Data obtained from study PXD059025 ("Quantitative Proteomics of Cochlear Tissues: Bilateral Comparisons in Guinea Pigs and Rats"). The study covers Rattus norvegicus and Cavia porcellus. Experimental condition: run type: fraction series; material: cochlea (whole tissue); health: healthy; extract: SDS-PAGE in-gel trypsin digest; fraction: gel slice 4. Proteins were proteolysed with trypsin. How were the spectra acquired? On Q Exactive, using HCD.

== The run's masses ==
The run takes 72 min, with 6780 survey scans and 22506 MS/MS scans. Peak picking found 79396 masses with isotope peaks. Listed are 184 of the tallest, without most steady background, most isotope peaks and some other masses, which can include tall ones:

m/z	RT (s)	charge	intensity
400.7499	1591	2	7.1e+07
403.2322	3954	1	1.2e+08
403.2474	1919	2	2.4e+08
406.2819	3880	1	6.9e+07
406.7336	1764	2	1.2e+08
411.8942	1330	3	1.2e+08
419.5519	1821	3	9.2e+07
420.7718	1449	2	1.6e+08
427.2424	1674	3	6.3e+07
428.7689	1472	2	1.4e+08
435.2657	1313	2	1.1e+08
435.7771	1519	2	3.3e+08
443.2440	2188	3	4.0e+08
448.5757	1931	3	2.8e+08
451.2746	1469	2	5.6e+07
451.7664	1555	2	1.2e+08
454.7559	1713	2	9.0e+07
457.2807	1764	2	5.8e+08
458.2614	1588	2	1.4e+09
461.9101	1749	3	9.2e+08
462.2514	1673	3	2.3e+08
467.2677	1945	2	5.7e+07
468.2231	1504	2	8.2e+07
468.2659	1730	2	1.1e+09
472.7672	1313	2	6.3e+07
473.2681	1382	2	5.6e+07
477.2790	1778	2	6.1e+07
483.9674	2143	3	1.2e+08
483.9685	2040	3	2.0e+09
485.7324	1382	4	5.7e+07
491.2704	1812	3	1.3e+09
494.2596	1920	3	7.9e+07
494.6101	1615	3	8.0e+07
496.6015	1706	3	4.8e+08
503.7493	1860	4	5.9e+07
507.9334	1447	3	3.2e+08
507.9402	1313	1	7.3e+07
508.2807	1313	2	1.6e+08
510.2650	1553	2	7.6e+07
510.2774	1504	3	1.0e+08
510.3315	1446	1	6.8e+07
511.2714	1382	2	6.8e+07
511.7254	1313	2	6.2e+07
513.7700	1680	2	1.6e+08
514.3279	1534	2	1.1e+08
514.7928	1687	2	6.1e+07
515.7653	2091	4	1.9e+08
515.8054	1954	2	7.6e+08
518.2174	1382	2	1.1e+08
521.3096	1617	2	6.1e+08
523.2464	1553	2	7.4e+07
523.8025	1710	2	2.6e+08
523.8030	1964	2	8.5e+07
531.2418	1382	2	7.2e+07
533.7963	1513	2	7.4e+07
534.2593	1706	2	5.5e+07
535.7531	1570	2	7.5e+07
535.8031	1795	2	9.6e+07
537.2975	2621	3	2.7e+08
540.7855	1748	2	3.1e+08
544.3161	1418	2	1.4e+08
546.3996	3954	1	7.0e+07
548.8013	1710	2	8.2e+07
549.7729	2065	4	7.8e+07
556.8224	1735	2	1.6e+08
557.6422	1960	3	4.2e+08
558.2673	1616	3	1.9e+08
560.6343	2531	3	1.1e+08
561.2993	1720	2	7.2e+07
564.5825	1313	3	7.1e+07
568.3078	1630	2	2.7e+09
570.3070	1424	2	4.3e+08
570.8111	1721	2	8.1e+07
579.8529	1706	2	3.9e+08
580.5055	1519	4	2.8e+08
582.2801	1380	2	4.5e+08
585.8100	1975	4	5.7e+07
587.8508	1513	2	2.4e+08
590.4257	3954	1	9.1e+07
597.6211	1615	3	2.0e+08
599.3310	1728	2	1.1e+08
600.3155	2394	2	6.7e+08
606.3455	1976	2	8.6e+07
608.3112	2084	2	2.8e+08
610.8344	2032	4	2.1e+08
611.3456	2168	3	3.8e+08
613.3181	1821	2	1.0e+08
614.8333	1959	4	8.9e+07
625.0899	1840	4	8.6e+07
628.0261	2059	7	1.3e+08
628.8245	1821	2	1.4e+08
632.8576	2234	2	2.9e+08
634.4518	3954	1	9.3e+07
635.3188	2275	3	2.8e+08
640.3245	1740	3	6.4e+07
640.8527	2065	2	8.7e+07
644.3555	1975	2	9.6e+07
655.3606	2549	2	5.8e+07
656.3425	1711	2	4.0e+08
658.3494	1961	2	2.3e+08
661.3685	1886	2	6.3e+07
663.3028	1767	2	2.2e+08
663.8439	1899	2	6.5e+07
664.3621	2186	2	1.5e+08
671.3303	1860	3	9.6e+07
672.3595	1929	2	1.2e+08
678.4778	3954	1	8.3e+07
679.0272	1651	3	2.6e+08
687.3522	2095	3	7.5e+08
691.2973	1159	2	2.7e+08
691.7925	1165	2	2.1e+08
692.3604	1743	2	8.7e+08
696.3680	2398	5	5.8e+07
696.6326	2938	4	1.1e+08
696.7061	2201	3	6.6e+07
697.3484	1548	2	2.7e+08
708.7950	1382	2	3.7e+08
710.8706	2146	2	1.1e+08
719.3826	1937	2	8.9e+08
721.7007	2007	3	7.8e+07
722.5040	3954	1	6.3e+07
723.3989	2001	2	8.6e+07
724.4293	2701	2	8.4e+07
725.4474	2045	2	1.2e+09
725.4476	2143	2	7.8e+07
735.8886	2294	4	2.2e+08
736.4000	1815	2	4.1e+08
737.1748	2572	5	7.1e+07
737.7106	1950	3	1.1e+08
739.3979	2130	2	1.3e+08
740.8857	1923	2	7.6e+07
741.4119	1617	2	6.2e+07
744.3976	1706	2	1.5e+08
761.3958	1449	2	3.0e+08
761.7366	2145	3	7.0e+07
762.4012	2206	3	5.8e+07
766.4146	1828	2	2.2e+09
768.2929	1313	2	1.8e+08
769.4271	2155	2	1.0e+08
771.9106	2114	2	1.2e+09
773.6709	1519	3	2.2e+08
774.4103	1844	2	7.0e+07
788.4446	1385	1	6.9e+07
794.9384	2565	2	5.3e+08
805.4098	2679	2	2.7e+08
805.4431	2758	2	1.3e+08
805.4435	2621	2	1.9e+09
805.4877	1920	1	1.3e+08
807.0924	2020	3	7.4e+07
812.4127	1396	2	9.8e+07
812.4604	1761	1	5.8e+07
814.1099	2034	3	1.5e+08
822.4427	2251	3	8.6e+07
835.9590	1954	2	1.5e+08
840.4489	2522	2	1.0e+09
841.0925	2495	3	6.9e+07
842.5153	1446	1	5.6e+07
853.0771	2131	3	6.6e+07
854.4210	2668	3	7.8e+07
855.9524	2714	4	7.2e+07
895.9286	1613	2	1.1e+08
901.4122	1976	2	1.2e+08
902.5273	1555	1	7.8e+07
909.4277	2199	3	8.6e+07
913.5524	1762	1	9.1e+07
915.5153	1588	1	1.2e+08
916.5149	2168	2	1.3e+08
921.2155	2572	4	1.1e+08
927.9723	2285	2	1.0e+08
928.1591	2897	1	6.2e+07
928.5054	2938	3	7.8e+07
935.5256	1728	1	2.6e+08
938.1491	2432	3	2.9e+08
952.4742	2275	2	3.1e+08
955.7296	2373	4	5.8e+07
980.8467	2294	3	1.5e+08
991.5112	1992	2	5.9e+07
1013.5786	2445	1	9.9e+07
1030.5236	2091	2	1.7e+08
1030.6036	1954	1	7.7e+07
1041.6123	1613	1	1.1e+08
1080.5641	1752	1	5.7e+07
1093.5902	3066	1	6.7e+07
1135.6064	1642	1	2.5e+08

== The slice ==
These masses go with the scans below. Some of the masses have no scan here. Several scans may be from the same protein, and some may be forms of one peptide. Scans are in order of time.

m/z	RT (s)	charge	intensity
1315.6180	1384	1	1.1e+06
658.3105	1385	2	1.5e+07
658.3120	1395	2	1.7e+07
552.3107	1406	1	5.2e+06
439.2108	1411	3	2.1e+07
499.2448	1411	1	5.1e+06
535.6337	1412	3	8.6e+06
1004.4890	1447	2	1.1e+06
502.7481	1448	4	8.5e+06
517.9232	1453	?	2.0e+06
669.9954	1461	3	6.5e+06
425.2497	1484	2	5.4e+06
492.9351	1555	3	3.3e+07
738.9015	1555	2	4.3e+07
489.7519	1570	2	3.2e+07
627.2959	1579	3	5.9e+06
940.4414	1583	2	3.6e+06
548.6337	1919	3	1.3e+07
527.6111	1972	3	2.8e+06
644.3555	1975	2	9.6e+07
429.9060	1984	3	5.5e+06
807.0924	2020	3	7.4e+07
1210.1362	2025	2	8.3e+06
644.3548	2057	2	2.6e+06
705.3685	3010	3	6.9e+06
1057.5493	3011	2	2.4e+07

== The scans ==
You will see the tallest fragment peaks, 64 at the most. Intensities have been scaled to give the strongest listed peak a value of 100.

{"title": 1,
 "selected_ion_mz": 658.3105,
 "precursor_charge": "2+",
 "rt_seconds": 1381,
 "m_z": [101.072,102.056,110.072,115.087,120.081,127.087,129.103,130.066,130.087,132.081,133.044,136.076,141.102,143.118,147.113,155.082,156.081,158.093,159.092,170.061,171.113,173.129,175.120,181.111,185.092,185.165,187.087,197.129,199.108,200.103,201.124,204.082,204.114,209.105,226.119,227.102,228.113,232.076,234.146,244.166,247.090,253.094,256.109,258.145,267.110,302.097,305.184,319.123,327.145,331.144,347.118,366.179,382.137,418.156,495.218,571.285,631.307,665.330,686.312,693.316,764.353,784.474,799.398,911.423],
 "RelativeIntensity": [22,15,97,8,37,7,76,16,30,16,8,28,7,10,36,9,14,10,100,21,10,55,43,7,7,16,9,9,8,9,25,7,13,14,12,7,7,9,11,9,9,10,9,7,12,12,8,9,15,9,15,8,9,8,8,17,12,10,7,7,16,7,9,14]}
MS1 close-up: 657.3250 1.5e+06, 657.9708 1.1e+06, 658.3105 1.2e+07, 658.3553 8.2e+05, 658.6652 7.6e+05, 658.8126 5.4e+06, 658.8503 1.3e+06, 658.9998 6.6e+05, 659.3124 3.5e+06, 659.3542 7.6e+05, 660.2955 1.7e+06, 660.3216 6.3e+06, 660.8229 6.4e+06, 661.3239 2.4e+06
Hits:
1) WC[Carbamidomethyl]AVLDHEASK	0.99
Source protein: Transferrin-like domain-containing protein (Tf, H0UWJ0)
Peaks accounted for: 102.056 -> imm. E, 110.072 -> imm. H, 129.103 -> y1-18, 130.087 -> y1-17, 133.044 -> imm. C(cam), 147.113 -> y1, 159.092 -> imm. W, 234.146 -> y2, 305.184 -> y3, 319.123 -> a2, 331.144 -> int. C[Carbamidomethyl]AV, 347.118 -> b2, 366.179 -> int. LDH, 382.137 -> int. DHE, 418.156 -> b3, 495.218 -> int. LDHE, 571.285 -> y5, 686.312 -> y6, 799.398 -> y7

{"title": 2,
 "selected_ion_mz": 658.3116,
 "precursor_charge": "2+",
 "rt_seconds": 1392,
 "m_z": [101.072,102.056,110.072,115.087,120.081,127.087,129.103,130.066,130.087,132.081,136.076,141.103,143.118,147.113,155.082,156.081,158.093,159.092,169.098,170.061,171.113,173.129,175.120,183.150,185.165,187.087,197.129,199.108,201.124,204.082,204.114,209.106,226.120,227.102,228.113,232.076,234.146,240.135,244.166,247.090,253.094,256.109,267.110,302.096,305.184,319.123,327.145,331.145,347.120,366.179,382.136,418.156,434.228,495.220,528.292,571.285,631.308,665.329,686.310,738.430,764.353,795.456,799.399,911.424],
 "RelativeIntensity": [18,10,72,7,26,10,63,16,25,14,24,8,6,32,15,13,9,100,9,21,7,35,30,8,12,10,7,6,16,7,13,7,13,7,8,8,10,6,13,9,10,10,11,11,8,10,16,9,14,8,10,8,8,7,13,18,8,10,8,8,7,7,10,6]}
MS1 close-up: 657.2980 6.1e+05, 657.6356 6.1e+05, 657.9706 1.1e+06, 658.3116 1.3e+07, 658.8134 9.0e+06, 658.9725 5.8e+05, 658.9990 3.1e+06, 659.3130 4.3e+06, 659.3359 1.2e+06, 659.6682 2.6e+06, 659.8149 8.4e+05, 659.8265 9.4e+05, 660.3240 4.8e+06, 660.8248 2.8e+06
Same precursor as scan 1 and at about the same time. Shared peaks include scan 1's b2, b3, y1, y2, y3, y5, y6 and y7.
Hits:
1) WC[Carbamidomethyl]AVLDHEASK	0.99
Source protein: Transferrin-like domain-containing protein (Tf, H0UWJ0)
Peaks accounted for: 102.056 -> imm. E, 110.072 -> imm. H, 129.103 -> y1-18, 130.087 -> y1-17, 147.113 -> y1, 159.092 -> imm. W, 234.146 -> y2, 305.184 -> y3, 319.123 -> a2, 331.145 -> int. C[Carbamidomethyl]AV, 347.120 -> b2, 366.179 -> int. LDH, 382.136 -> int. DHE, 418.156 -> b3, 434.228 -> y4, 495.220 -> int. LDHE, 571.285 -> y5, 686.310 -> y6, 799.399 -> y7

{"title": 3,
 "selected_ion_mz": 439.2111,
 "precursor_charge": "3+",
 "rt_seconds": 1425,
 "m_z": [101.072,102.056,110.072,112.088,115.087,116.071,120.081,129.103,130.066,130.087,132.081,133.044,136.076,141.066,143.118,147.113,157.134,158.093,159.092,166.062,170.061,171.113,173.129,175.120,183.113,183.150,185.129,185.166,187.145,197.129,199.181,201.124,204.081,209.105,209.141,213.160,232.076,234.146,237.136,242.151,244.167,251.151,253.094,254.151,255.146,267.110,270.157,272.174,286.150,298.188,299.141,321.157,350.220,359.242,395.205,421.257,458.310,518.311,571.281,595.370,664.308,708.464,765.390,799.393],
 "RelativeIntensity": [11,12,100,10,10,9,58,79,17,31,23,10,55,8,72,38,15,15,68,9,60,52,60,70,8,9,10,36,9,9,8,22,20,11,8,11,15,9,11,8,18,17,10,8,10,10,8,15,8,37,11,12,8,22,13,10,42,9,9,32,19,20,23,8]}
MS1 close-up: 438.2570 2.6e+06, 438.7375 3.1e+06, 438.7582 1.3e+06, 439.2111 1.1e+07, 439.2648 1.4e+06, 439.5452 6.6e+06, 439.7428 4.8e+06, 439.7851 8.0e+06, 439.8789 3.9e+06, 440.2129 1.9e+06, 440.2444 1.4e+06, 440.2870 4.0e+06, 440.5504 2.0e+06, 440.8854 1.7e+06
Same neutral mass as scan 2, at another charge. The peaks in common include that scan's y1, y2, y5 and y7.
Hits:
1) WC[Carbamidomethyl]AVLDHEASK	0.90
Source protein: Transferrin-like domain-containing protein (Tf, H0UWJ0)
Peaks accounted for: 102.056 -> imm. E, 110.072 -> imm. H, 129.103 -> y1-18, 130.087 -> y1-17, 133.044 -> imm. C(cam), 147.113 -> y1, 159.092 -> imm. W, 209.105 -> y4-17^2, 234.146 -> y2, 286.150 -> y5^2, 571.281 -> y5, 799.393 -> y7
Looks chimeric with: AVLHVALR, charge 2, m/z 439.78; its peaks: 171.113 -> b2, 175.120 -> y1, 359.242 -> y3, 421.257 -> b4, 458.310 -> y4, 595.370 -> y5

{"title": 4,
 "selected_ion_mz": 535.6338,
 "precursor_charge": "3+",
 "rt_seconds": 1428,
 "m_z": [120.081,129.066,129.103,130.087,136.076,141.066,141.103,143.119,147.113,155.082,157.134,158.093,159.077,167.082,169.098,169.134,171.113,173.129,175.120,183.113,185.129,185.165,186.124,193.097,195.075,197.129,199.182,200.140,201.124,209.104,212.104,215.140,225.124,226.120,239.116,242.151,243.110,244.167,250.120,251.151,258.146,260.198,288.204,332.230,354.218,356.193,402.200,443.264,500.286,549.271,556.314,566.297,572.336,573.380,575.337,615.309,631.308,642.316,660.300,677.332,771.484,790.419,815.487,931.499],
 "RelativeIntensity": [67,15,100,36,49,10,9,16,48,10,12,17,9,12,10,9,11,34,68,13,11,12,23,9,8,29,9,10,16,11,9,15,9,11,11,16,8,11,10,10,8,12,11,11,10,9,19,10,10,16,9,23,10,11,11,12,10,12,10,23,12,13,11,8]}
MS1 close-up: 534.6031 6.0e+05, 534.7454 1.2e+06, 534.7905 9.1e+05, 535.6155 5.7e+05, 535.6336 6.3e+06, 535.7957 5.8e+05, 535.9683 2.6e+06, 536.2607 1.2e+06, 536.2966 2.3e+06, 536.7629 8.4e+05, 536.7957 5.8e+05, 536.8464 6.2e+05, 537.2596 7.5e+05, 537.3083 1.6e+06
Hits:
1) KGTDFQLNQLQGKK	0.99
Source protein: Transferrin-like domain-containing protein (Tf, H0UWJ0)
Peaks accounted for: 120.081 -> imm. F, 129.103 -> y1-18, 130.087 -> y1-17, 147.113 -> y1, 169.098 -> b2-17, 186.124 -> b2, 332.230 -> y3, 356.193 -> int. QLN, 402.200 -> b4, 443.264 -> y4-17, 549.271 -> b5, 573.380 -> y5, 660.300 -> b6-17, 677.332 -> b6, 790.419 -> b7, 815.487 -> y7

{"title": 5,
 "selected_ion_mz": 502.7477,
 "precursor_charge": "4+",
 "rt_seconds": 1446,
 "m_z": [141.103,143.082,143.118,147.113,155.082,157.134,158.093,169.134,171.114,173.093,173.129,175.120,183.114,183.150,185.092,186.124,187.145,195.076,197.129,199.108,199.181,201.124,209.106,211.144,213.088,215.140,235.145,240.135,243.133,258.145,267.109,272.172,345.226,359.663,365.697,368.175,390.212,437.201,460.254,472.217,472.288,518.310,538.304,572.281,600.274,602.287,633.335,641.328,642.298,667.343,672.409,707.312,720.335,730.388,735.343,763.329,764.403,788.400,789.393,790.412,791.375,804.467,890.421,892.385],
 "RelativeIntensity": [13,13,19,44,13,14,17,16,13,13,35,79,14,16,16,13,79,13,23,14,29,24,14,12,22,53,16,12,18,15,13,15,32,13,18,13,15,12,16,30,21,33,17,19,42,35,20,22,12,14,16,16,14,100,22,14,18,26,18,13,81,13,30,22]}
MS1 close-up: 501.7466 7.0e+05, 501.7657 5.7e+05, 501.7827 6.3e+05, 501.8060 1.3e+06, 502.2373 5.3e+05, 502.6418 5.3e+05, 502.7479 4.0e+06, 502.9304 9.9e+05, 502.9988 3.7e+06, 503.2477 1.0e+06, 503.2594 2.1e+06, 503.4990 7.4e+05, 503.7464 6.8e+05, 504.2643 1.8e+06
Hits:
1) AERDQYELLC[Carbamidomethyl]PDNTRK	0.99
Source protein: Transferrin-like domain-containing protein (Tf, H0UWJ0)
Peaks accounted for: 147.113 -> y1, 173.093 -> a2, 365.697 -> y6^2, 437.201 -> y7-17^2, 472.217 -> b4, 518.310 -> y4, 572.281 -> a5, 600.274 -> b5, 633.335 -> y5, 730.388 -> y6, 890.421 -> y7, 892.385 -> b7

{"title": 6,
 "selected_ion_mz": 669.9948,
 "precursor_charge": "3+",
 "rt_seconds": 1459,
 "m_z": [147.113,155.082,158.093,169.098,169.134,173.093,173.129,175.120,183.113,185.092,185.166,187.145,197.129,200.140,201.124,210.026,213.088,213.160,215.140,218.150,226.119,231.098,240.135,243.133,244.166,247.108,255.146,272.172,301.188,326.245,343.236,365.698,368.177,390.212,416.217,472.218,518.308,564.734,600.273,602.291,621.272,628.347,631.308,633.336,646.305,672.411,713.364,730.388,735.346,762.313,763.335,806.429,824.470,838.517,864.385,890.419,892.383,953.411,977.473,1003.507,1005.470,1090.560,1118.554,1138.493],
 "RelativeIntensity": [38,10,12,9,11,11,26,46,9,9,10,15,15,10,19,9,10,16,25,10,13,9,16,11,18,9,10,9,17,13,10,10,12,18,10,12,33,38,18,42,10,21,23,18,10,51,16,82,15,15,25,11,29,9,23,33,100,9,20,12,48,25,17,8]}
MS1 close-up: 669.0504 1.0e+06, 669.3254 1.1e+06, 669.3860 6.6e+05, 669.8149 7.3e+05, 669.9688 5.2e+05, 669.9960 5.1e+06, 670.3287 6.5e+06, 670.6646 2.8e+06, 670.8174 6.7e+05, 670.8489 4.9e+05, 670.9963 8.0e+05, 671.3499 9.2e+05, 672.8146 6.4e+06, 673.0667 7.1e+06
The same neutral mass as scan 5, at another charge and at about the same time. Recurring here: scan 5's b5, b7, y1, y4, y5, y6, y6^2 and y7.
Hits:
1) AERDQYELLC[Carbamidomethyl]PDNTRK	0.99
Source protein: Transferrin-like domain-containing protein (Tf, H0UWJ0)
Peaks accounted for: 147.113 -> y1, 173.093 -> a2, 365.698 -> y6^2, 472.218 -> b4, 518.308 -> y4, 600.273 -> b5, 633.336 -> y5, 713.364 -> y6-17, 730.388 -> y6, 735.346 -> a6, 763.335 -> b6, 864.385 -> a7, 890.419 -> y7, 892.383 -> b7, 977.473 -> a8, 1003.507 -> y8, 1005.470 -> b8, 1090.560 -> a9, 1118.554 -> b9

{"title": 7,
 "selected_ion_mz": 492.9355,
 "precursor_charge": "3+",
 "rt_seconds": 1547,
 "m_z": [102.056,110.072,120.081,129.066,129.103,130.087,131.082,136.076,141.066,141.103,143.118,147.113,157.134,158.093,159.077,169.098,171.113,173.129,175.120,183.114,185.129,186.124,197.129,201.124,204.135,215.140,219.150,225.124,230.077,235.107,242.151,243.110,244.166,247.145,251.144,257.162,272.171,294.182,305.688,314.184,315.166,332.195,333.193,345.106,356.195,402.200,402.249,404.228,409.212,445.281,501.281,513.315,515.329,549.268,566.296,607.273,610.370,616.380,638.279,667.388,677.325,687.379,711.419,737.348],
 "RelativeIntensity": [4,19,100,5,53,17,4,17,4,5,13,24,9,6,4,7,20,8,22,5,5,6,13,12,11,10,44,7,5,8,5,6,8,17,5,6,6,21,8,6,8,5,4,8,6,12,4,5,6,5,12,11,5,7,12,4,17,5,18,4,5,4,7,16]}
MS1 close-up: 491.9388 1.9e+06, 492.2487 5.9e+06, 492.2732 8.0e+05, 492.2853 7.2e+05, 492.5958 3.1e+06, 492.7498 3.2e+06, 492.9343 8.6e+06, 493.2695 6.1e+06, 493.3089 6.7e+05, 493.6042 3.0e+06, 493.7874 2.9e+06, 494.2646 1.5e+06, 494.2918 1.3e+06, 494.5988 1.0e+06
Compared with scan 4, the neutral mass is about 128.09 Da lighter. Recurring here: scan 4's b2, b4, b5, b6 and y1. Shifted by that mass: that scan's y3 to 204.135 (y2 here), y5 to 445.281 (y4 here), y7 to 687.379 (y6 here).
Hits:
1) KGTDFQLNQLQGK	0.99
Source protein: Transferrin-like domain-containing protein (Tf, H0UWJ0)
Peaks accounted for: 120.081 -> imm. F, 129.103 -> y1-18, 130.087 -> y1-17, 147.113 -> y1, 169.098 -> b2-17, 186.124 -> b2, 204.135 -> y2, 314.184 -> y3-18, 315.166 -> y3-17, 332.195 -> y3, 356.195 -> int. QLN, 402.200 -> b4, 445.281 -> y4, 549.268 -> b5, 677.325 -> b6, 687.379 -> y6

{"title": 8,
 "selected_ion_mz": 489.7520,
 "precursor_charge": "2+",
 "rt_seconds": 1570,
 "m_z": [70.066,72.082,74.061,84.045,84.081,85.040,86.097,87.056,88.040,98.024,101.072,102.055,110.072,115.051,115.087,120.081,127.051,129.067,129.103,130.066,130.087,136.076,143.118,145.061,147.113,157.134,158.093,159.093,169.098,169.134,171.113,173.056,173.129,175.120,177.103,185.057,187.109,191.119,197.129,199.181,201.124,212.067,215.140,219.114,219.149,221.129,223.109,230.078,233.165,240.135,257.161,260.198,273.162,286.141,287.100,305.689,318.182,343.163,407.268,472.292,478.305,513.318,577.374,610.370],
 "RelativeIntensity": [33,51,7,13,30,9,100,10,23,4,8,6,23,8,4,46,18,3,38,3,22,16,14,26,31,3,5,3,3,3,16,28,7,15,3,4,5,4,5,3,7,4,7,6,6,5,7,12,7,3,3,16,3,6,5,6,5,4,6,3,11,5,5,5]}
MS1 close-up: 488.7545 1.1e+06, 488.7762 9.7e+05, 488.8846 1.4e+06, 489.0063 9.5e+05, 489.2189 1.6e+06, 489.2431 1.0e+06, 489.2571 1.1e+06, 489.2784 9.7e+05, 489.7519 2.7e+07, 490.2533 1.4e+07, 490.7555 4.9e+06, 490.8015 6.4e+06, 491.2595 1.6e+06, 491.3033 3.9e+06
Hits:
1) DGGGDVAFIK	0.99
Source protein: Transferrin-like domain-containing protein (Tf, H0UWJ0)
Peaks accounted for: 72.082 -> imm. V, 84.081 -> imm. K-17, 86.097 -> imm. L/I, 87.056 -> int. GG-28, 88.040 -> a1, 115.051 -> int. GG, 120.081 -> imm. F, 129.103 -> y1-18, 130.087 -> y1-17, 143.118 -> int. VA-28, 145.061 -> a2, 147.113 -> y1, 171.113 -> int. VA, 173.056 -> b2, 191.119 -> int. AF-28, 212.067 -> b3-18, 219.114 -> int. AF, 230.078 -> b3, 260.198 -> y2, 286.141 -> int. DVA, 287.100 -> b4, 318.182 -> int. VAF, 343.163 -> int. GDVA, 407.268 -> y3, 478.305 -> y4, 577.374 -> y5

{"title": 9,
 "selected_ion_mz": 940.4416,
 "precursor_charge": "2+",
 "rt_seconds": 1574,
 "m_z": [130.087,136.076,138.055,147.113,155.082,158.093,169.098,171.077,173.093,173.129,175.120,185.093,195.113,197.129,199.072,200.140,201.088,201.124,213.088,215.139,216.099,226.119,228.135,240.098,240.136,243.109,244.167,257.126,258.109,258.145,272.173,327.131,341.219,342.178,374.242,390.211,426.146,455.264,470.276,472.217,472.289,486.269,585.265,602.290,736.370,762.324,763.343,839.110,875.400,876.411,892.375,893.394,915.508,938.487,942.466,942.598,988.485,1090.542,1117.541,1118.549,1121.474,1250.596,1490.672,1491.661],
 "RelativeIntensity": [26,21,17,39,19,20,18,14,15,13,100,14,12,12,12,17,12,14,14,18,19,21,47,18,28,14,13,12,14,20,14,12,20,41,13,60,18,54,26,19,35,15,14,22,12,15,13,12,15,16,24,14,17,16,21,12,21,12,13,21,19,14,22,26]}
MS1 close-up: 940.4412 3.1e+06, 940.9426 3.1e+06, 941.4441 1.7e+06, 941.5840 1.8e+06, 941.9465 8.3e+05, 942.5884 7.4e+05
Compared with scan 5, this peptide measures about 128.09 Da lighter. Recurring here: that scan's b4 and b7. Moved by the same mass: that scan's y4 to 390.211 (y3 here), y6 to 602.290 (y5 here), y7 to 762.324 (y6 here).
Hits:
1) AERDQYELLC[Carbamidomethyl]PDNTR	0.99
Source protein: Transferrin-like domain-containing protein (Tf, H0UWJ0)
Peaks accounted for: 136.076 -> imm. Y, 158.093 -> y1-17, 173.093 -> a2, 175.120 -> y1, 201.088 -> b2, 327.131 -> int. PDN, 390.211 -> y3, 472.217 -> b4, 585.265 -> y5-17, 602.290 -> y5, 762.324 -> y6, 763.343 -> b6, 875.400 -> y7, 876.411 -> y7 isotope, 892.375 -> b7, 988.485 -> y8, 1117.541 -> y9, 1118.549 -> b9, 1490.672 -> b12

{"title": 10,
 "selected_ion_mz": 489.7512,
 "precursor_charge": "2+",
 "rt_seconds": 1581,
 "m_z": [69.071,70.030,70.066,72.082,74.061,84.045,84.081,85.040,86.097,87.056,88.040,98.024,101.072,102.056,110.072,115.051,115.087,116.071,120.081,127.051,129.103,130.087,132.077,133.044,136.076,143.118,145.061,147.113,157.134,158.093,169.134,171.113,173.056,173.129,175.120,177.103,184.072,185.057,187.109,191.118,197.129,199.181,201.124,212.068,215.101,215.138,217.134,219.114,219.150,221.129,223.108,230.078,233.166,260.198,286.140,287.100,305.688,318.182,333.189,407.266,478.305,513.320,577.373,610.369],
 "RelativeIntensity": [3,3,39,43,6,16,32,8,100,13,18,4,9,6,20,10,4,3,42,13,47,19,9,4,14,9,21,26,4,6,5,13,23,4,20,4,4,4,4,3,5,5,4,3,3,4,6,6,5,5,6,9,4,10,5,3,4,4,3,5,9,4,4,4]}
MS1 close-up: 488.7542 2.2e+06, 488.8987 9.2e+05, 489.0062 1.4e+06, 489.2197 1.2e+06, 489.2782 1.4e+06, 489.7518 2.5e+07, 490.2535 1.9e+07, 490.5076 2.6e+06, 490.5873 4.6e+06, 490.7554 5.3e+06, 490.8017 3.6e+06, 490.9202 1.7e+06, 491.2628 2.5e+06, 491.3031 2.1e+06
Same precursor as scan 8 and at about the same time. Shared peaks include scan 8's b2, b3, b4, y1, y2, y3, y4 and y5.
Hits:
1) DGGGDVAFIK	0.99
Source protein: Transferrin-like domain-containing protein (Tf, H0UWJ0)
Peaks accounted for: 72.082 -> imm. V, 84.081 -> imm. K-17, 86.097 -> imm. L/I, 87.056 -> int. GG-28, 88.040 -> a1, 115.051 -> int. GG, 120.081 -> imm. F, 129.103 -> y1-18, 130.087 -> y1-17, 143.118 -> int. VA-28, 145.061 -> a2, 147.113 -> y1, 171.113 -> int. VA, 173.056 -> b2, 187.109 -> int. DV-28, 191.118 -> int. AF-28, 212.068 -> b3-18, 215.101 -> int. DV, 219.114 -> int. AF, 230.078 -> b3, 260.198 -> y2, 286.140 -> int. DVA, 287.100 -> b4, 318.182 -> int. VAF, 407.266 -> y3, 478.305 -> y4, 577.373 -> y5

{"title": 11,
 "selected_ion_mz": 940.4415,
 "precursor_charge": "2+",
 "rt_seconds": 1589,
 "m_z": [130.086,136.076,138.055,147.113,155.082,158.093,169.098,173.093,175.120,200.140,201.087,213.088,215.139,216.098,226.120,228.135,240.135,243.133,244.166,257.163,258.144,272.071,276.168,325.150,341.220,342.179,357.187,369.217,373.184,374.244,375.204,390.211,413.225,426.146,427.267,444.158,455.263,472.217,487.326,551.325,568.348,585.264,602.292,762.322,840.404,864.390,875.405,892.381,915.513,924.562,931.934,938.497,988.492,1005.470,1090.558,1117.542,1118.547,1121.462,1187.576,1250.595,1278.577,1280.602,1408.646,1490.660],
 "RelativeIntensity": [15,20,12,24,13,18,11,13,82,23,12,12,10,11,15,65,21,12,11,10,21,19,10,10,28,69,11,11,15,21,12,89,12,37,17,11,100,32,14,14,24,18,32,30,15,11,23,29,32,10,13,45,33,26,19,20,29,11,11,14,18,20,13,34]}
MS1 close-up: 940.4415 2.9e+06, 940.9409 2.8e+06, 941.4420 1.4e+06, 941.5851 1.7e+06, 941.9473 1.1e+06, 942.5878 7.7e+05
The same precursor as scan 9 and at about the same time. The peaks in common include scan 9's b12, y1, y3, y5, y6, y7, y8 and y9.
Hits:
1) AERDQYELLC[Carbamidomethyl]PDNTR	0.99
Source protein: Transferrin-like domain-containing protein (Tf, H0UWJ0)
Peaks accounted for: 136.076 -> imm. Y, 158.093 -> y1-17, 173.093 -> a2, 175.120 -> y1, 201.087 -> b2, 213.088 -> int. PD, 215.139 -> int. EL-28, 216.098 -> int. NT, 243.133 -> int. EL, 276.168 -> y2, 357.187 -> b3, 373.184 -> y3-17, 390.211 -> y3, 472.217 -> b4, 585.264 -> y5-17, 602.292 -> y5, 762.322 -> y6, 840.404 -> y13^2, 864.390 -> a7, 875.405 -> y7, 892.381 -> b7, 931.934 -> p-17^2, 988.492 -> y8, 1005.470 -> b8, 1090.558 -> a9, 1117.542 -> y9, 1118.547 -> b9, 1250.595 -> a10, 1278.577 -> b10, 1280.602 -> y10, 1408.646 -> y11, 1490.660 -> b12

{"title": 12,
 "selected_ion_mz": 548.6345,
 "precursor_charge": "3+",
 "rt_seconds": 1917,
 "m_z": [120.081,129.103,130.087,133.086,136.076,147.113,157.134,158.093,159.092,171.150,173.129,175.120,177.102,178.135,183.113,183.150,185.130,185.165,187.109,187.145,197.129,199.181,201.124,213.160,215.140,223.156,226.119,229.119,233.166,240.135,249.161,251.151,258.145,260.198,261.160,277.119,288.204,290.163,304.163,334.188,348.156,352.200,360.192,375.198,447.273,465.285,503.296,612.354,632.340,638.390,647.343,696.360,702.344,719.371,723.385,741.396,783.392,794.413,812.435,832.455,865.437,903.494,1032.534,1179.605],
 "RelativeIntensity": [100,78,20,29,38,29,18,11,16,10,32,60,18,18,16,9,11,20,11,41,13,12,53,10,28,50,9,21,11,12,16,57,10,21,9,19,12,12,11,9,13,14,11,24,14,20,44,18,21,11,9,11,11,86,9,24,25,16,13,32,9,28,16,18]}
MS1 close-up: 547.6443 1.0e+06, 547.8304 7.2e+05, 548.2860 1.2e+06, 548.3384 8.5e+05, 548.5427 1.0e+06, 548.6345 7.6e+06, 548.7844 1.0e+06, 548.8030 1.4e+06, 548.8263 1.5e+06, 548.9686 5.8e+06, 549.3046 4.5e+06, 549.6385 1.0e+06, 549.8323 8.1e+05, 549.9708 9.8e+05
Hits:
1) HLTIFEALSEKAER	0.99
Source protein: Transferrin-like domain-containing protein (Tf, H0UWJ0)
Peaks accounted for: 120.081 -> imm. F, 157.134 -> int. AL-28, 158.093 -> y1-17, 173.129 -> int. LS-28, 175.120 -> y1, 183.113 -> int. LS-18, 185.130 -> int. AL, 187.145 -> int. LT-28, 197.129 -> int. LT-18, 201.124 -> int. LS, 215.140 -> int. LT, 223.156 -> a2, 233.166 -> int. IF-28, 240.135 -> int. EK-18, 251.151 -> b2, 258.145 -> int. EK, 261.160 -> int. IF, 277.119 -> int. FE, 304.163 -> y2, 334.188 -> b3-18, 348.156 -> int. FEA, 352.200 -> b3, 360.192 -> y6^2, 375.198 -> y3, 447.273 -> b4-18, 465.285 -> b4, 503.296 -> y4, 612.354 -> b5, 632.340 -> y5, 702.344 -> y6-17, 719.371 -> y6, 723.385 -> b6-18, 741.396 -> b6, 812.435 -> b7, 832.455 -> y7, 903.494 -> y8, 1032.534 -> y9, 1179.605 -> y10

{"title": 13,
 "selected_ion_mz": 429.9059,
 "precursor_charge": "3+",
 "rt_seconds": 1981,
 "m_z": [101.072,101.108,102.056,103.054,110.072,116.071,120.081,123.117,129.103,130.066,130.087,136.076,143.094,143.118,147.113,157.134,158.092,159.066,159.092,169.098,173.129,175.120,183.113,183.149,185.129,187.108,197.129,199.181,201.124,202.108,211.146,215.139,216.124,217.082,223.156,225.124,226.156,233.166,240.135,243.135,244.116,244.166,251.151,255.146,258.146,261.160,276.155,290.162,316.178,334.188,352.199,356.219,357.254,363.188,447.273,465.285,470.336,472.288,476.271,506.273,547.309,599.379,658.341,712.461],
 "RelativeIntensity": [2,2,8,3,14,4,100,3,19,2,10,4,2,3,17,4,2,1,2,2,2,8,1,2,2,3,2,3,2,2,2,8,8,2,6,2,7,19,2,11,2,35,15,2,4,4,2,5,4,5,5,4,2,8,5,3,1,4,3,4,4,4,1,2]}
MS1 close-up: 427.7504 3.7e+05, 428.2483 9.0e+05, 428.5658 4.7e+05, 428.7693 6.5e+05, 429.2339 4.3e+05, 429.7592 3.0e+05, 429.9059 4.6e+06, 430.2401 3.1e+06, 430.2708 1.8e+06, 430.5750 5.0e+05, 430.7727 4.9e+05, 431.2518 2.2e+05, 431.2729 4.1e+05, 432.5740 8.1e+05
Relative to scan 12, this peptide measures about 356.19 Da lighter. Shared peaks include that scan's b2, b3 and b4. Moved by the same mass: scan 12's y4 to 147.113 (y1 here), y5 to 276.155 (y2 here), y6 to 363.188 (y3 here), y7 to 476.271 (y4 here), y8 to 547.309 (y5 here).
Hits:
1) HLTIFEALSEK	0.99
Source protein: Transferrin-like domain-containing protein (Tf, H0UWJ0)
Peaks accounted for: 101.108 -> imm. K, 102.056 -> imm. E, 110.072 -> imm. H, 120.081 -> imm. F, 129.103 -> y1-18, 130.087 -> y1-17, 147.113 -> y1, 157.134 -> int. AL-28, 173.129 -> int. LS-28, 183.113 -> int. LS-18, 185.129 -> int. AL, 197.129 -> int. LT-18, 201.124 -> int. LS, 215.139 -> int. LT, 217.082 -> int. SE, 223.156 -> a2, 233.166 -> int. IF-28, 251.151 -> b2, 258.146 -> y2-18, 261.160 -> int. IF, 276.155 -> y2, 334.188 -> b3-18, 352.199 -> b3, 363.188 -> y3, 447.273 -> b4-18, 465.285 -> b4, 476.271 -> y4, 547.309 -> y5, 658.341 -> y6-18

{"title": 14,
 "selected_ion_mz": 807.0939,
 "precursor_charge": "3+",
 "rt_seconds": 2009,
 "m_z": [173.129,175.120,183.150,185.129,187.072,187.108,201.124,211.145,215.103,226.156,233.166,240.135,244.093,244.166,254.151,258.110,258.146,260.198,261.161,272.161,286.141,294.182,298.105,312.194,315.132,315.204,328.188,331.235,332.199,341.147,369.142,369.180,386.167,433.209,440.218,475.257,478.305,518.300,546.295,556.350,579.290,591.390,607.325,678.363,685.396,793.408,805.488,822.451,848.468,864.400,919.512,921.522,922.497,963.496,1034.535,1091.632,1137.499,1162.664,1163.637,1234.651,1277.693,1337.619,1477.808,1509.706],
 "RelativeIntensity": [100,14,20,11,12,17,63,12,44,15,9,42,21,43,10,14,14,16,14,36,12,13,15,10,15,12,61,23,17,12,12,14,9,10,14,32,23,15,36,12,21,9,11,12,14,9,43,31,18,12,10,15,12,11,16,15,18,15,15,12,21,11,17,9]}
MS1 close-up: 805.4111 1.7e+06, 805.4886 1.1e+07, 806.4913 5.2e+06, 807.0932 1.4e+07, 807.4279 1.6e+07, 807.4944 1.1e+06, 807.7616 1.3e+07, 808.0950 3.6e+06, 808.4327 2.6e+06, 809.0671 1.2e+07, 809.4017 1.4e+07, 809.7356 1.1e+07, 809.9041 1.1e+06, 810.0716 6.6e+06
Hits:
1) SIAANEADAVTVDAGLVHEAGLAPK	0.99
Source protein: Transferrin-like domain-containing protein (Tf, H0UWJ0)
Peaks accounted for: 173.129 -> a2, 201.124 -> b2, 226.156 -> y2-18, 244.093 -> int. DAG, 244.166 -> y2, 254.151 -> b3-18, 258.110 -> int. ADA, 272.161 -> b3, 286.141 -> int. DAV, 315.132 -> int. ANE, 315.204 -> y3, 386.167 -> int. AANE, 440.218 -> b5-17, 556.350 -> y6, 685.396 -> y7, 822.451 -> y8, 921.522 -> y9, 1091.632 -> y11, 1162.664 -> y12, 1277.693 -> y13, 1477.808 -> y15

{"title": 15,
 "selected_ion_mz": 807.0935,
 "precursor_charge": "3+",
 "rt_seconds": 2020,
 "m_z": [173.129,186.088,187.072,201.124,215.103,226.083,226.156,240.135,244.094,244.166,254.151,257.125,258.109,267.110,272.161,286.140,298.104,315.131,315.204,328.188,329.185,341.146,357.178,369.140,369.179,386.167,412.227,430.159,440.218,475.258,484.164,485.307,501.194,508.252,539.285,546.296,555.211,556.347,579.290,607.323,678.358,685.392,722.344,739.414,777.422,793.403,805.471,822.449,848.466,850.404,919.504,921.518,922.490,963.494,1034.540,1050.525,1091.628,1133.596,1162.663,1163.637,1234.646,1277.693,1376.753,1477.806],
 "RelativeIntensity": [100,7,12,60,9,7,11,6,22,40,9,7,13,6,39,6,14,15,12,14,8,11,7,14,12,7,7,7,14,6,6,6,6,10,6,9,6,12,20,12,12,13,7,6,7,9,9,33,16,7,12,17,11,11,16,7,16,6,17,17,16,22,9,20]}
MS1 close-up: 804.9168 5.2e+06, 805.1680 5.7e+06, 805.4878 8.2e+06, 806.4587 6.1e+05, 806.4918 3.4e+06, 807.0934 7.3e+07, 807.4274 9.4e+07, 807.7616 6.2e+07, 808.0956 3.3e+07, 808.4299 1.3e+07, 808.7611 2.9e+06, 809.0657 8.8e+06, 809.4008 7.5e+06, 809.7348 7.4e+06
Same precursor as scan 14 and at about the same time. Recurring here: scan 14's y6, y7, y8, y9, y11, y12, y13 and y15.
Hits:
1) SIAANEADAVTVDAGLVHEAGLAPK	0.99
Source protein: Transferrin-like domain-containing protein (Tf, H0UWJ0)
Peaks accounted for: 173.129 -> a2, 186.088 -> int. AN, 187.072 -> int. AD, 201.124 -> b2, 215.103 -> int. VD, 226.083 -> int. NE-18, 226.156 -> y2-18, 244.094 -> int. NE, 244.166 -> y2, 254.151 -> b3-18, 257.125 -> int. AAN, 258.109 -> int. ADA, 267.110 -> int. HE, 272.161 -> b3, 286.140 -> int. DAV, 315.131 -> int. ANE, 315.204 -> y3, 357.178 -> int. ADAV, 386.167 -> int. AANE, 430.159 -> int. NEAD, 440.218 -> b5-17, 485.307 -> y5, 556.347 -> y6, 685.392 -> y7, 739.414 -> y15^2, 822.449 -> y8, 921.518 -> y9, 1091.628 -> y11, 1162.663 -> y12, 1277.693 -> y13, 1376.753 -> y14, 1477.806 -> y15

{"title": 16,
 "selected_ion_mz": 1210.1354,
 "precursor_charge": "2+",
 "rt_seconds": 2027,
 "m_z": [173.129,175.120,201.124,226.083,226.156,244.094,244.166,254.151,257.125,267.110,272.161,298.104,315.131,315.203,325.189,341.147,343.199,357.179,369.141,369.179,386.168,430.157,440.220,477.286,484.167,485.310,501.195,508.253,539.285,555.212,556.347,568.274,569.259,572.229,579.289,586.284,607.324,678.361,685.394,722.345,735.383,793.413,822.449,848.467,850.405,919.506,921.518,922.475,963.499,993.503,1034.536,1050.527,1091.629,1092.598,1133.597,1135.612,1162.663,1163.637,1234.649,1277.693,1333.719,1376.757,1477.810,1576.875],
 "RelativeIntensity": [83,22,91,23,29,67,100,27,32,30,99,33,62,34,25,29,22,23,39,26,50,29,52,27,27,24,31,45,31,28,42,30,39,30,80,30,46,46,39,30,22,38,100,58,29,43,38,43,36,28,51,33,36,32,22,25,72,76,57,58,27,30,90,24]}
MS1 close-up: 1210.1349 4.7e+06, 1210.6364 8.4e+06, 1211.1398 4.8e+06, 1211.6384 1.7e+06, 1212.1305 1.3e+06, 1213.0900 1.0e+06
Same neutral mass as scan 15, at another charge and at about the same time. The peaks in common include that scan's y7, y8, y9, y11, y12, y13, y14 and y15.
Hits:
1) SIAANEADAVTVDAGLVHEAGLAPK	0.99
Source protein: Transferrin-like domain-containing protein (Tf, H0UWJ0)
Peaks accounted for: 173.129 -> a2, 201.124 -> b2, 226.083 -> int. NE-18, 226.156 -> y2-18, 244.094 -> int. NE, 244.166 -> y2, 254.151 -> b3-18, 257.125 -> int. AAN, 267.110 -> int. HE, 272.161 -> b3, 315.131 -> int. ANE, 315.203 -> y3, 325.189 -> b4-18, 343.199 -> b4, 357.179 -> int. ADAV, 386.168 -> int. AANE, 430.157 -> int. NEAD, 440.220 -> b5-17, 485.310 -> y5, 556.347 -> y6, 568.274 -> b6-18, 569.259 -> b6-17, 586.284 -> b6, 685.394 -> y7, 822.449 -> y8, 921.518 -> y9, 1091.629 -> y11, 1162.663 -> y12, 1277.693 -> y13, 1376.757 -> y14, 1477.810 -> y15, 1576.875 -> y16

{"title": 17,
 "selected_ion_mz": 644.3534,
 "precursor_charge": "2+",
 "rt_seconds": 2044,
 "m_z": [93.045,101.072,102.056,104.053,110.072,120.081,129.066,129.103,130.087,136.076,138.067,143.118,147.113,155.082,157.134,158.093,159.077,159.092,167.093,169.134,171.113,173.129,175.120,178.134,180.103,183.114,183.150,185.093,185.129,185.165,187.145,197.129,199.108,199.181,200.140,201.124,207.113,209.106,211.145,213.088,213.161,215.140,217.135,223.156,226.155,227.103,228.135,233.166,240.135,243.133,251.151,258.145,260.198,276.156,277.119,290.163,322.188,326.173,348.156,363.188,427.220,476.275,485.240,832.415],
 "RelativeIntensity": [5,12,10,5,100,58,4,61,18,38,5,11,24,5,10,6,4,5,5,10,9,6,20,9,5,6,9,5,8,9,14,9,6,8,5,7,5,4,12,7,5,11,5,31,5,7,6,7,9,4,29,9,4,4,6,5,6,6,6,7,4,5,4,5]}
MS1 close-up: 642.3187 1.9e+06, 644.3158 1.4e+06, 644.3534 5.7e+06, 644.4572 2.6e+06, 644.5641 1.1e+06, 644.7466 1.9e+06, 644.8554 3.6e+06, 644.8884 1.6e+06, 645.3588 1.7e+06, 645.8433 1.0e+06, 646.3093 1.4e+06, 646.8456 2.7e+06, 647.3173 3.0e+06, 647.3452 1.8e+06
The same neutral mass as scan 13, in a different charge state. The peaks in common include scan 13's b2, y1, y2, y3 and y4.
Hits:
1) HLTIFEALSEK	0.99
Source protein: Transferrin-like domain-containing protein (Tf, H0UWJ0)
Peaks accounted for: 102.056 -> imm. E, 110.072 -> imm. H, 120.081 -> imm. F, 129.103 -> y1-18, 130.087 -> y1-17, 147.113 -> y1, 223.156 -> a2, 251.151 -> b2, 258.145 -> y2-18, 276.156 -> y2, 348.156 -> int. FEA, 363.188 -> y3, 476.275 -> y4

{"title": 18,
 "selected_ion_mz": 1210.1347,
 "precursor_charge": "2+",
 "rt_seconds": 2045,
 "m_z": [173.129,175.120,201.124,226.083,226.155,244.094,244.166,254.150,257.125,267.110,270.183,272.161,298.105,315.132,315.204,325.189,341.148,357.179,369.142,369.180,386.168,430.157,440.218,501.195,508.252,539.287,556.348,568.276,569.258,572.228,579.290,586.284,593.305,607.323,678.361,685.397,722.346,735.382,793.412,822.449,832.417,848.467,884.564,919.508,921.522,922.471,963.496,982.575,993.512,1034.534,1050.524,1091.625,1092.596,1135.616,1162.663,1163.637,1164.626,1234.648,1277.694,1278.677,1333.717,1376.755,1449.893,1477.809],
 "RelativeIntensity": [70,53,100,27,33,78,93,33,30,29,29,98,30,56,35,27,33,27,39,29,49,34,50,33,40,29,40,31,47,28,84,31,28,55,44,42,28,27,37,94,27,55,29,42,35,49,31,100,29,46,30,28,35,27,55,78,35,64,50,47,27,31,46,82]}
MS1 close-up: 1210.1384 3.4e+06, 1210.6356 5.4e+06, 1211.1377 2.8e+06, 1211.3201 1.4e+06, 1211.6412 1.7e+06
Same precursor as scan 16 and at about the same time. Shared peaks include that scan's y7, y8, y9, y11, y12, y13, y14 and y15.
Hits:
1) SIAANEADAVTVDAGLVHEAGLAPK	0.99
Source protein: Transferrin-like domain-containing protein (Tf, H0UWJ0)
Peaks accounted for: 173.129 -> a2, 201.124 -> b2, 226.155 -> y2-18, 244.094 -> int. DAG, 244.166 -> y2, 254.150 -> b3-18, 257.125 -> int. AAN, 270.183 -> int. GLV, 272.161 -> b3, 315.132 -> int. ANE, 315.204 -> y3, 325.189 -> b4-18, 357.179 -> int. ADAV, 386.168 -> int. AANE, 430.157 -> int. NEAD, 440.218 -> b5-17, 556.348 -> y6, 568.276 -> b6-18, 569.258 -> b6-17, 586.284 -> b6, 685.397 -> y7, 822.449 -> y8, 921.522 -> y9, 1091.625 -> y11, 1162.663 -> y12, 1277.694 -> y13, 1376.755 -> y14, 1477.809 -> y15

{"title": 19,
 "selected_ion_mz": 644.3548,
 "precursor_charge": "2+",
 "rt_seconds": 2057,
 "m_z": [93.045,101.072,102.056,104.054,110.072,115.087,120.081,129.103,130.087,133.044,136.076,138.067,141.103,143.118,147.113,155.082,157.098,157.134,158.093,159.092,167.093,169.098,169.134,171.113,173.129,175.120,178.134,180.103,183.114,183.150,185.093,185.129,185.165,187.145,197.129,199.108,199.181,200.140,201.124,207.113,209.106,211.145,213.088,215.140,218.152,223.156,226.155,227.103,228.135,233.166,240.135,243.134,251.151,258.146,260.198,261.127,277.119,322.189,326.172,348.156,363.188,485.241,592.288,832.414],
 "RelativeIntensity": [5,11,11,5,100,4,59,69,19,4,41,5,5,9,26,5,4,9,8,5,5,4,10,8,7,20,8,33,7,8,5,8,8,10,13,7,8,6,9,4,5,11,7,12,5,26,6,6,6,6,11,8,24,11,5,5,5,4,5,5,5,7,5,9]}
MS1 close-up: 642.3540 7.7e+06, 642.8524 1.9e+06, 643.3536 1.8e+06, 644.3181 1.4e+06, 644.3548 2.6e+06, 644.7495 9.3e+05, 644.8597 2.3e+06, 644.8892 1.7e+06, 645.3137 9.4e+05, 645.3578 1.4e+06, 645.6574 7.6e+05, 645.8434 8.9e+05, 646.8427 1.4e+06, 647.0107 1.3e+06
The same neutral mass as scan 13, at another charge. Recurring here: that scan's b2, y1 and y3.
Hits:
1) HLTIFEALSEK	0.90
Source protein: Transferrin-like domain-containing protein (Tf, H0UWJ0)
Peaks accounted for: 102.056 -> imm. E, 110.072 -> imm. H, 120.081 -> imm. F, 129.103 -> y1-18, 130.087 -> y1-17, 147.113 -> y1, 223.156 -> a2, 251.151 -> b2, 258.146 -> y2-18, 348.156 -> int. FEA, 363.188 -> y3

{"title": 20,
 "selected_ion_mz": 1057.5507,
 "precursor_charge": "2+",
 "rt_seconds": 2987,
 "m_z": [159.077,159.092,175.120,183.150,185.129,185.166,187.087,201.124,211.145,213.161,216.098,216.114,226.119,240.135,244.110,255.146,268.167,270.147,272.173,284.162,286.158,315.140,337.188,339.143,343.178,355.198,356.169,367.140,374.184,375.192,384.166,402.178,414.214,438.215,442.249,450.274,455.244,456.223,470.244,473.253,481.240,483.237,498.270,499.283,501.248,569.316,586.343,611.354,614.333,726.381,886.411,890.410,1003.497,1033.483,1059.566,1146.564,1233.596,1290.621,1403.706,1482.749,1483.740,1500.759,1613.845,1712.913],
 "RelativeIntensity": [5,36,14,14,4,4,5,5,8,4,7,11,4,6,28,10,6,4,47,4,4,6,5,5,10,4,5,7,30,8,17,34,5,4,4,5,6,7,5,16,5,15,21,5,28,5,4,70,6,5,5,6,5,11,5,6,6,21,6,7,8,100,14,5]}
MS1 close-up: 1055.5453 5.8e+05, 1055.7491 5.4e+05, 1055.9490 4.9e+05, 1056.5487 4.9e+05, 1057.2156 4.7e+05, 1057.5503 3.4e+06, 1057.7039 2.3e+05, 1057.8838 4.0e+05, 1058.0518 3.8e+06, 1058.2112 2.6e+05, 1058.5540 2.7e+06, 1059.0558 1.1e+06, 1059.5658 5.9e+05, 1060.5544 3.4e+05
Hits:
1) SAGWVIPIGSIFC[Carbamidomethyl]DLPEPR	0.99
Source protein: Transferrin-like domain-containing protein (Tf, H0UWJ0)
Peaks accounted for: 159.077 -> b2, 159.092 -> imm. W, 175.120 -> y1, 183.150 -> int. IP-28, 185.166 -> int. VI-28, 201.124 -> int. SI, 211.145 -> int. IP, 213.161 -> int. VI, 216.098 -> b3, 216.114 -> int. GW-28, 244.110 -> int. GW, 255.146 -> y2-17, 268.167 -> int. PIG, 272.173 -> y2, 286.158 -> int. WV, 343.178 -> int. GWV, 355.198 -> int. PIGS, 374.184 -> a4, 384.166 -> b4-18, 402.178 -> b4, 414.214 -> int. AGWV, 473.253 -> a5, 481.240 -> y4-17, 483.237 -> b5-18, 498.270 -> y4, 501.248 -> b5, 611.354 -> y5, 614.333 -> b6, 726.381 -> y6, 886.411 -> y7, 1033.483 -> y8, 1146.564 -> y9, 1233.596 -> y10, 1290.621 -> y11, 1403.706 -> y12, 1482.749 -> y13-18, 1483.740 -> y13-17, 1500.759 -> y13, 1613.845 -> y14, 1712.913 -> y15

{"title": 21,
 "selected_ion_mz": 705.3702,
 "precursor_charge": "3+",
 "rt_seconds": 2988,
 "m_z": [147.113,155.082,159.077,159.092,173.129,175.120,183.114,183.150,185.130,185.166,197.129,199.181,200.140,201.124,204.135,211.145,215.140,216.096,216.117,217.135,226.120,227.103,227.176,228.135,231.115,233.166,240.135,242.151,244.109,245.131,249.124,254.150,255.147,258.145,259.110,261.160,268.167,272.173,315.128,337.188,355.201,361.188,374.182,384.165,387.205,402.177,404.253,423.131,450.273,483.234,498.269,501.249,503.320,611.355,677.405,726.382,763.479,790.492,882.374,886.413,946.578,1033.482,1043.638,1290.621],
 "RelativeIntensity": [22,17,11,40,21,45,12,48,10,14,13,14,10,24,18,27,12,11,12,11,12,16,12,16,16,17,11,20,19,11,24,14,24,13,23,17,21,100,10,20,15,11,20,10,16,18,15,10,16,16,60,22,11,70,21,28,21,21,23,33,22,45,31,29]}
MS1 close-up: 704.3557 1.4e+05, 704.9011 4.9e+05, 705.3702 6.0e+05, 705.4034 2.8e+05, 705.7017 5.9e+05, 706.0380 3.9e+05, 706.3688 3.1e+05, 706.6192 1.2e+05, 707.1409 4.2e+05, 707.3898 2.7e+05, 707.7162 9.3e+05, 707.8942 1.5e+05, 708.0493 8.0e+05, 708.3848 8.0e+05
The same neutral mass as scan 20, in a different charge state and at about the same time. Recurring here: that scan's y1, y2, y4, y5, y6, y7, y8 and y11.
Hits:
1) SAGWVIPIGSIFC[Carbamidomethyl]DLPEPR	0.99
Source protein: Transferrin-like domain-containing protein (Tf, H0UWJ0)
Peaks accounted for: 159.077 -> b2, 159.092 -> imm. W, 173.129 -> int. SI-28, 175.120 -> y1, 183.114 -> int. SI-18, 183.150 -> int. IP-28, 201.124 -> int. SI, 211.145 -> int. IP, 216.096 -> b3, 227.103 -> int. PE, 233.166 -> int. IF-28, 240.135 -> int. IGS-18, 244.109 -> int. GW, 255.147 -> y2-17, 258.145 -> int. IGS, 261.160 -> int. IF, 268.167 -> int. PIG, 272.173 -> y2, 355.201 -> int. PIGS, 374.182 -> a4, 384.165 -> b4-18, 402.177 -> b4, 483.234 -> b5-18, 498.269 -> y4, 501.249 -> b5, 611.355 -> y5, 726.382 -> y6, 886.413 -> y7, 1033.482 -> y8, 1290.621 -> y11

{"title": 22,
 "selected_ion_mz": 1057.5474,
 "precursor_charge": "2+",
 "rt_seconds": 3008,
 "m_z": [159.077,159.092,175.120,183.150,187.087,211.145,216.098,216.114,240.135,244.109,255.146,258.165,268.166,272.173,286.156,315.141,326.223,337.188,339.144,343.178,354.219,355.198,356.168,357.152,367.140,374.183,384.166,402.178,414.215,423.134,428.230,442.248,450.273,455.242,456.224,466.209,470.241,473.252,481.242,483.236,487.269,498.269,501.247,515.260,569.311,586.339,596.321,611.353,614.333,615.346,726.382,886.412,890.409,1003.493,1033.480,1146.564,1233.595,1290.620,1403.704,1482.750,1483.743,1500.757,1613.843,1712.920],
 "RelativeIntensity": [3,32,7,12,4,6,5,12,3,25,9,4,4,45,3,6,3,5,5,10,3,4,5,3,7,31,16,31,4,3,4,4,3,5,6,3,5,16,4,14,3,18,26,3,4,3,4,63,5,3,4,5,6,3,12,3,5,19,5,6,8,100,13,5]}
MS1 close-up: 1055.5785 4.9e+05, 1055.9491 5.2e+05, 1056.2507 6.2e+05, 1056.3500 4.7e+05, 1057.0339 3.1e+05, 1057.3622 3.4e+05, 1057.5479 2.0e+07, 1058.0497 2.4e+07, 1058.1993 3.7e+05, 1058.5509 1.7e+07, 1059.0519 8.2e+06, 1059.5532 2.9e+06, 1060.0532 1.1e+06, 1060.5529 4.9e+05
Same precursor as scan 20 and at about the same time. The peaks in common include that scan's y8, y9, y10, y11, y12, y13, y14 and y15.
Hits:
1) SAGWVIPIGSIFC[Carbamidomethyl]DLPEPR	0.99
Source protein: Transferrin-like domain-containing protein (Tf, H0UWJ0)
Peaks accounted for: 159.077 -> b2, 159.092 -> imm. W, 175.120 -> y1, 183.150 -> int. IP-28, 211.145 -> int. IP, 216.098 -> b3, 216.114 -> int. GW-28, 244.109 -> int. GW, 255.146 -> y2-17, 268.166 -> int. PIG, 272.173 -> y2, 286.156 -> int. WV, 343.178 -> int. GWV, 355.198 -> int. PIGS, 374.183 -> a4, 384.166 -> b4-18, 402.178 -> b4, 414.215 -> int. AGWV, 423.134 -> int. FC[Carbamidomethyl]D, 473.252 -> a5, 481.242 -> y4-17, 483.236 -> b5-18, 498.269 -> y4, 501.247 -> b5, 586.339 -> a6, 596.321 -> b6-18, 611.353 -> y5, 614.333 -> b6, 726.382 -> y6, 886.412 -> y7, 1033.480 -> y8, 1146.564 -> y9, 1233.595 -> y10, 1290.620 -> y11, 1403.704 -> y12, 1482.750 -> y13-18, 1483.743 -> y13-17, 1500.757 -> y13, 1613.843 -> y14, 1712.920 -> y15

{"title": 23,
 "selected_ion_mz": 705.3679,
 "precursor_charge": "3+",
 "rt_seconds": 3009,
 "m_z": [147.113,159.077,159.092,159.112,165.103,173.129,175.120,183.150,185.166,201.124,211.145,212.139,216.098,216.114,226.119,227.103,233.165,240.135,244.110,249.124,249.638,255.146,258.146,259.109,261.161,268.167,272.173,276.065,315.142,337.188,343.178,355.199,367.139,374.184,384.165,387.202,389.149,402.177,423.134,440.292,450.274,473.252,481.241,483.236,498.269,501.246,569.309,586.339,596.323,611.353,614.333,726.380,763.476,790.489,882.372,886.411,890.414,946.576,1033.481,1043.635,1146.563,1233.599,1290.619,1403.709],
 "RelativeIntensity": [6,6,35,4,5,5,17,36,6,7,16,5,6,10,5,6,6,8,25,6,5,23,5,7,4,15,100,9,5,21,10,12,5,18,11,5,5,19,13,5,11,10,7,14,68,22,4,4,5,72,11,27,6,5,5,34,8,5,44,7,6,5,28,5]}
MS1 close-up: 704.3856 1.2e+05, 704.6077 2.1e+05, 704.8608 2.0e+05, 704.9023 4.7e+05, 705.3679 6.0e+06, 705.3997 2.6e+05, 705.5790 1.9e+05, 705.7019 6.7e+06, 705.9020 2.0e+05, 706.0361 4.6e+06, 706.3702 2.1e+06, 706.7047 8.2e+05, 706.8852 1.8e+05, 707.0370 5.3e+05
Same neutral mass as scan 22, in a different charge state and at about the same time. Recurring here: scan 22's y5, y6, y7, y8, y9, y10, y11 and y12.
Hits:
1) SAGWVIPIGSIFC[Carbamidomethyl]DLPEPR	0.99
Source protein: Transferrin-like domain-containing protein (Tf, H0UWJ0)
Peaks accounted for: 159.077 -> b2, 159.092 -> imm. W, 173.129 -> int. SI-28, 175.120 -> y1, 183.150 -> int. IP-28, 201.124 -> int. SI, 211.145 -> int. IP, 216.098 -> b3, 216.114 -> int. GW-28, 227.103 -> int. PE, 233.165 -> int. IF-28, 240.135 -> int. IGS-18, 244.110 -> int. GW, 249.638 -> y4^2, 255.146 -> y2-17, 258.146 -> int. IGS, 261.161 -> int. IF, 268.167 -> int. PIG, 272.173 -> y2, 276.065 -> int. C[Carbamidomethyl]D, 343.178 -> int. GWV, 355.199 -> int. PIGS, 374.184 -> a4, 384.165 -> b4-18, 389.149 -> int. C[Carbamidomethyl]DL, 402.177 -> b4, 423.134 -> int. FC[Carbamidomethyl]D, 473.252 -> a5, 481.241 -> y4-17, 483.236 -> b5-18, 498.269 -> y4, 501.246 -> b5, 586.339 -> a6, 596.323 -> b6-18, 611.353 -> y5, 614.333 -> b6, 726.380 -> y6, 886.411 -> y7, 1033.481 -> y8, 1146.563 -> y9, 1233.599 -> y10, 1290.619 -> y11, 1403.709 -> y12

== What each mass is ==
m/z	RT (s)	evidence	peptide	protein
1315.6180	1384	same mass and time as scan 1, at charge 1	WC[Carbamidomethyl]AVLDHEASK	Transferrin-like domain-containing protein (H0UWJ0)
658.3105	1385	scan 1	WC[Carbamidomethyl]AVLDHEASK	Transferrin-like domain-containing protein (H0UWJ0)
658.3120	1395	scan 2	WC[Carbamidomethyl]AVLDHEASK	Transferrin-like domain-containing protein (H0UWJ0)
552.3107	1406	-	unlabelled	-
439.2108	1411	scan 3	WC[Carbamidomethyl]AVLDHEASK	Transferrin-like domain-containing protein (H0UWJ0)
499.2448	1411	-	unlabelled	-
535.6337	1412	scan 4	KGTDFQLNQLQGKK	Transferrin-like domain-containing protein (H0UWJ0)
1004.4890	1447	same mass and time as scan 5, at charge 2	AERDQYELLC[Carbamidomethyl]PDNTRK	Transferrin-like domain-containing protein (H0UWJ0)
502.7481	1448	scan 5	AERDQYELLC[Carbamidomethyl]PDNTRK	Transferrin-like domain-containing protein (H0UWJ0)
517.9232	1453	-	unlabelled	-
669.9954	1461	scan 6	AERDQYELLC[Carbamidomethyl]PDNTRK	Transferrin-like domain-containing protein (H0UWJ0)
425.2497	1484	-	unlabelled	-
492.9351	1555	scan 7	KGTDFQLNQLQGK	Transferrin-like domain-containing protein (H0UWJ0)
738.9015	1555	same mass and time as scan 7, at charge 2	KGTDFQLNQLQGK	Transferrin-like domain-containing protein (H0UWJ0)
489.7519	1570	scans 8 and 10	DGGGDVAFIK	Transferrin-like domain-containing protein (H0UWJ0)
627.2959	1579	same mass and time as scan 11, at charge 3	AERDQYELLC[Carbamidomethyl]PDNTR	Transferrin-like domain-containing protein (H0UWJ0)
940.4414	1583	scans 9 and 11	AERDQYELLC[Carbamidomethyl]PDNTR	Transferrin-like domain-containing protein (H0UWJ0)
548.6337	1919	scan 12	HLTIFEALSEKAER	Transferrin-like domain-containing protein (H0UWJ0)
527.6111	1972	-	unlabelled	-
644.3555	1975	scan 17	HLTIFEALSEK	Transferrin-like domain-containing protein (H0UWJ0)
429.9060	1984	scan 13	HLTIFEALSEK	Transferrin-like domain-containing protein (H0UWJ0)
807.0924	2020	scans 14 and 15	SIAANEADAVTVDAGLVHEAGLAPK	Transferrin-like domain-containing protein (H0UWJ0)
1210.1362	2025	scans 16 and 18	SIAANEADAVTVDAGLVHEAGLAPK	Transferrin-like domain-containing protein (H0UWJ0)
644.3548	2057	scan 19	HLTIFEALSEK	Transferrin-like domain-containing protein (H0UWJ0)
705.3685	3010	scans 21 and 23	SAGWVIPIGSIFC[Carbamidomethyl]DLPEPR	Transferrin-like domain-containing protein (H0UWJ0)
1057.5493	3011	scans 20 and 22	SAGWVIPIGSIFC[Carbamidomethyl]DLPEPR	Transferrin-like domain-containing protein (H0UWJ0)

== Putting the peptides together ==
- Scans 1, 2, 3, 4, 5, 6, 7, 8, 9, 10, 11, 12, 13, 14, 15, 16, 17, 18, 19, 20, 21, 22 and 23: 10 peptides of Transferrin-like domain-containing protein (Tf, H0UWJ0). These scans cover residues 27-37, 70-94, 122-135, 144-162 and 216-252 of its 696 residues.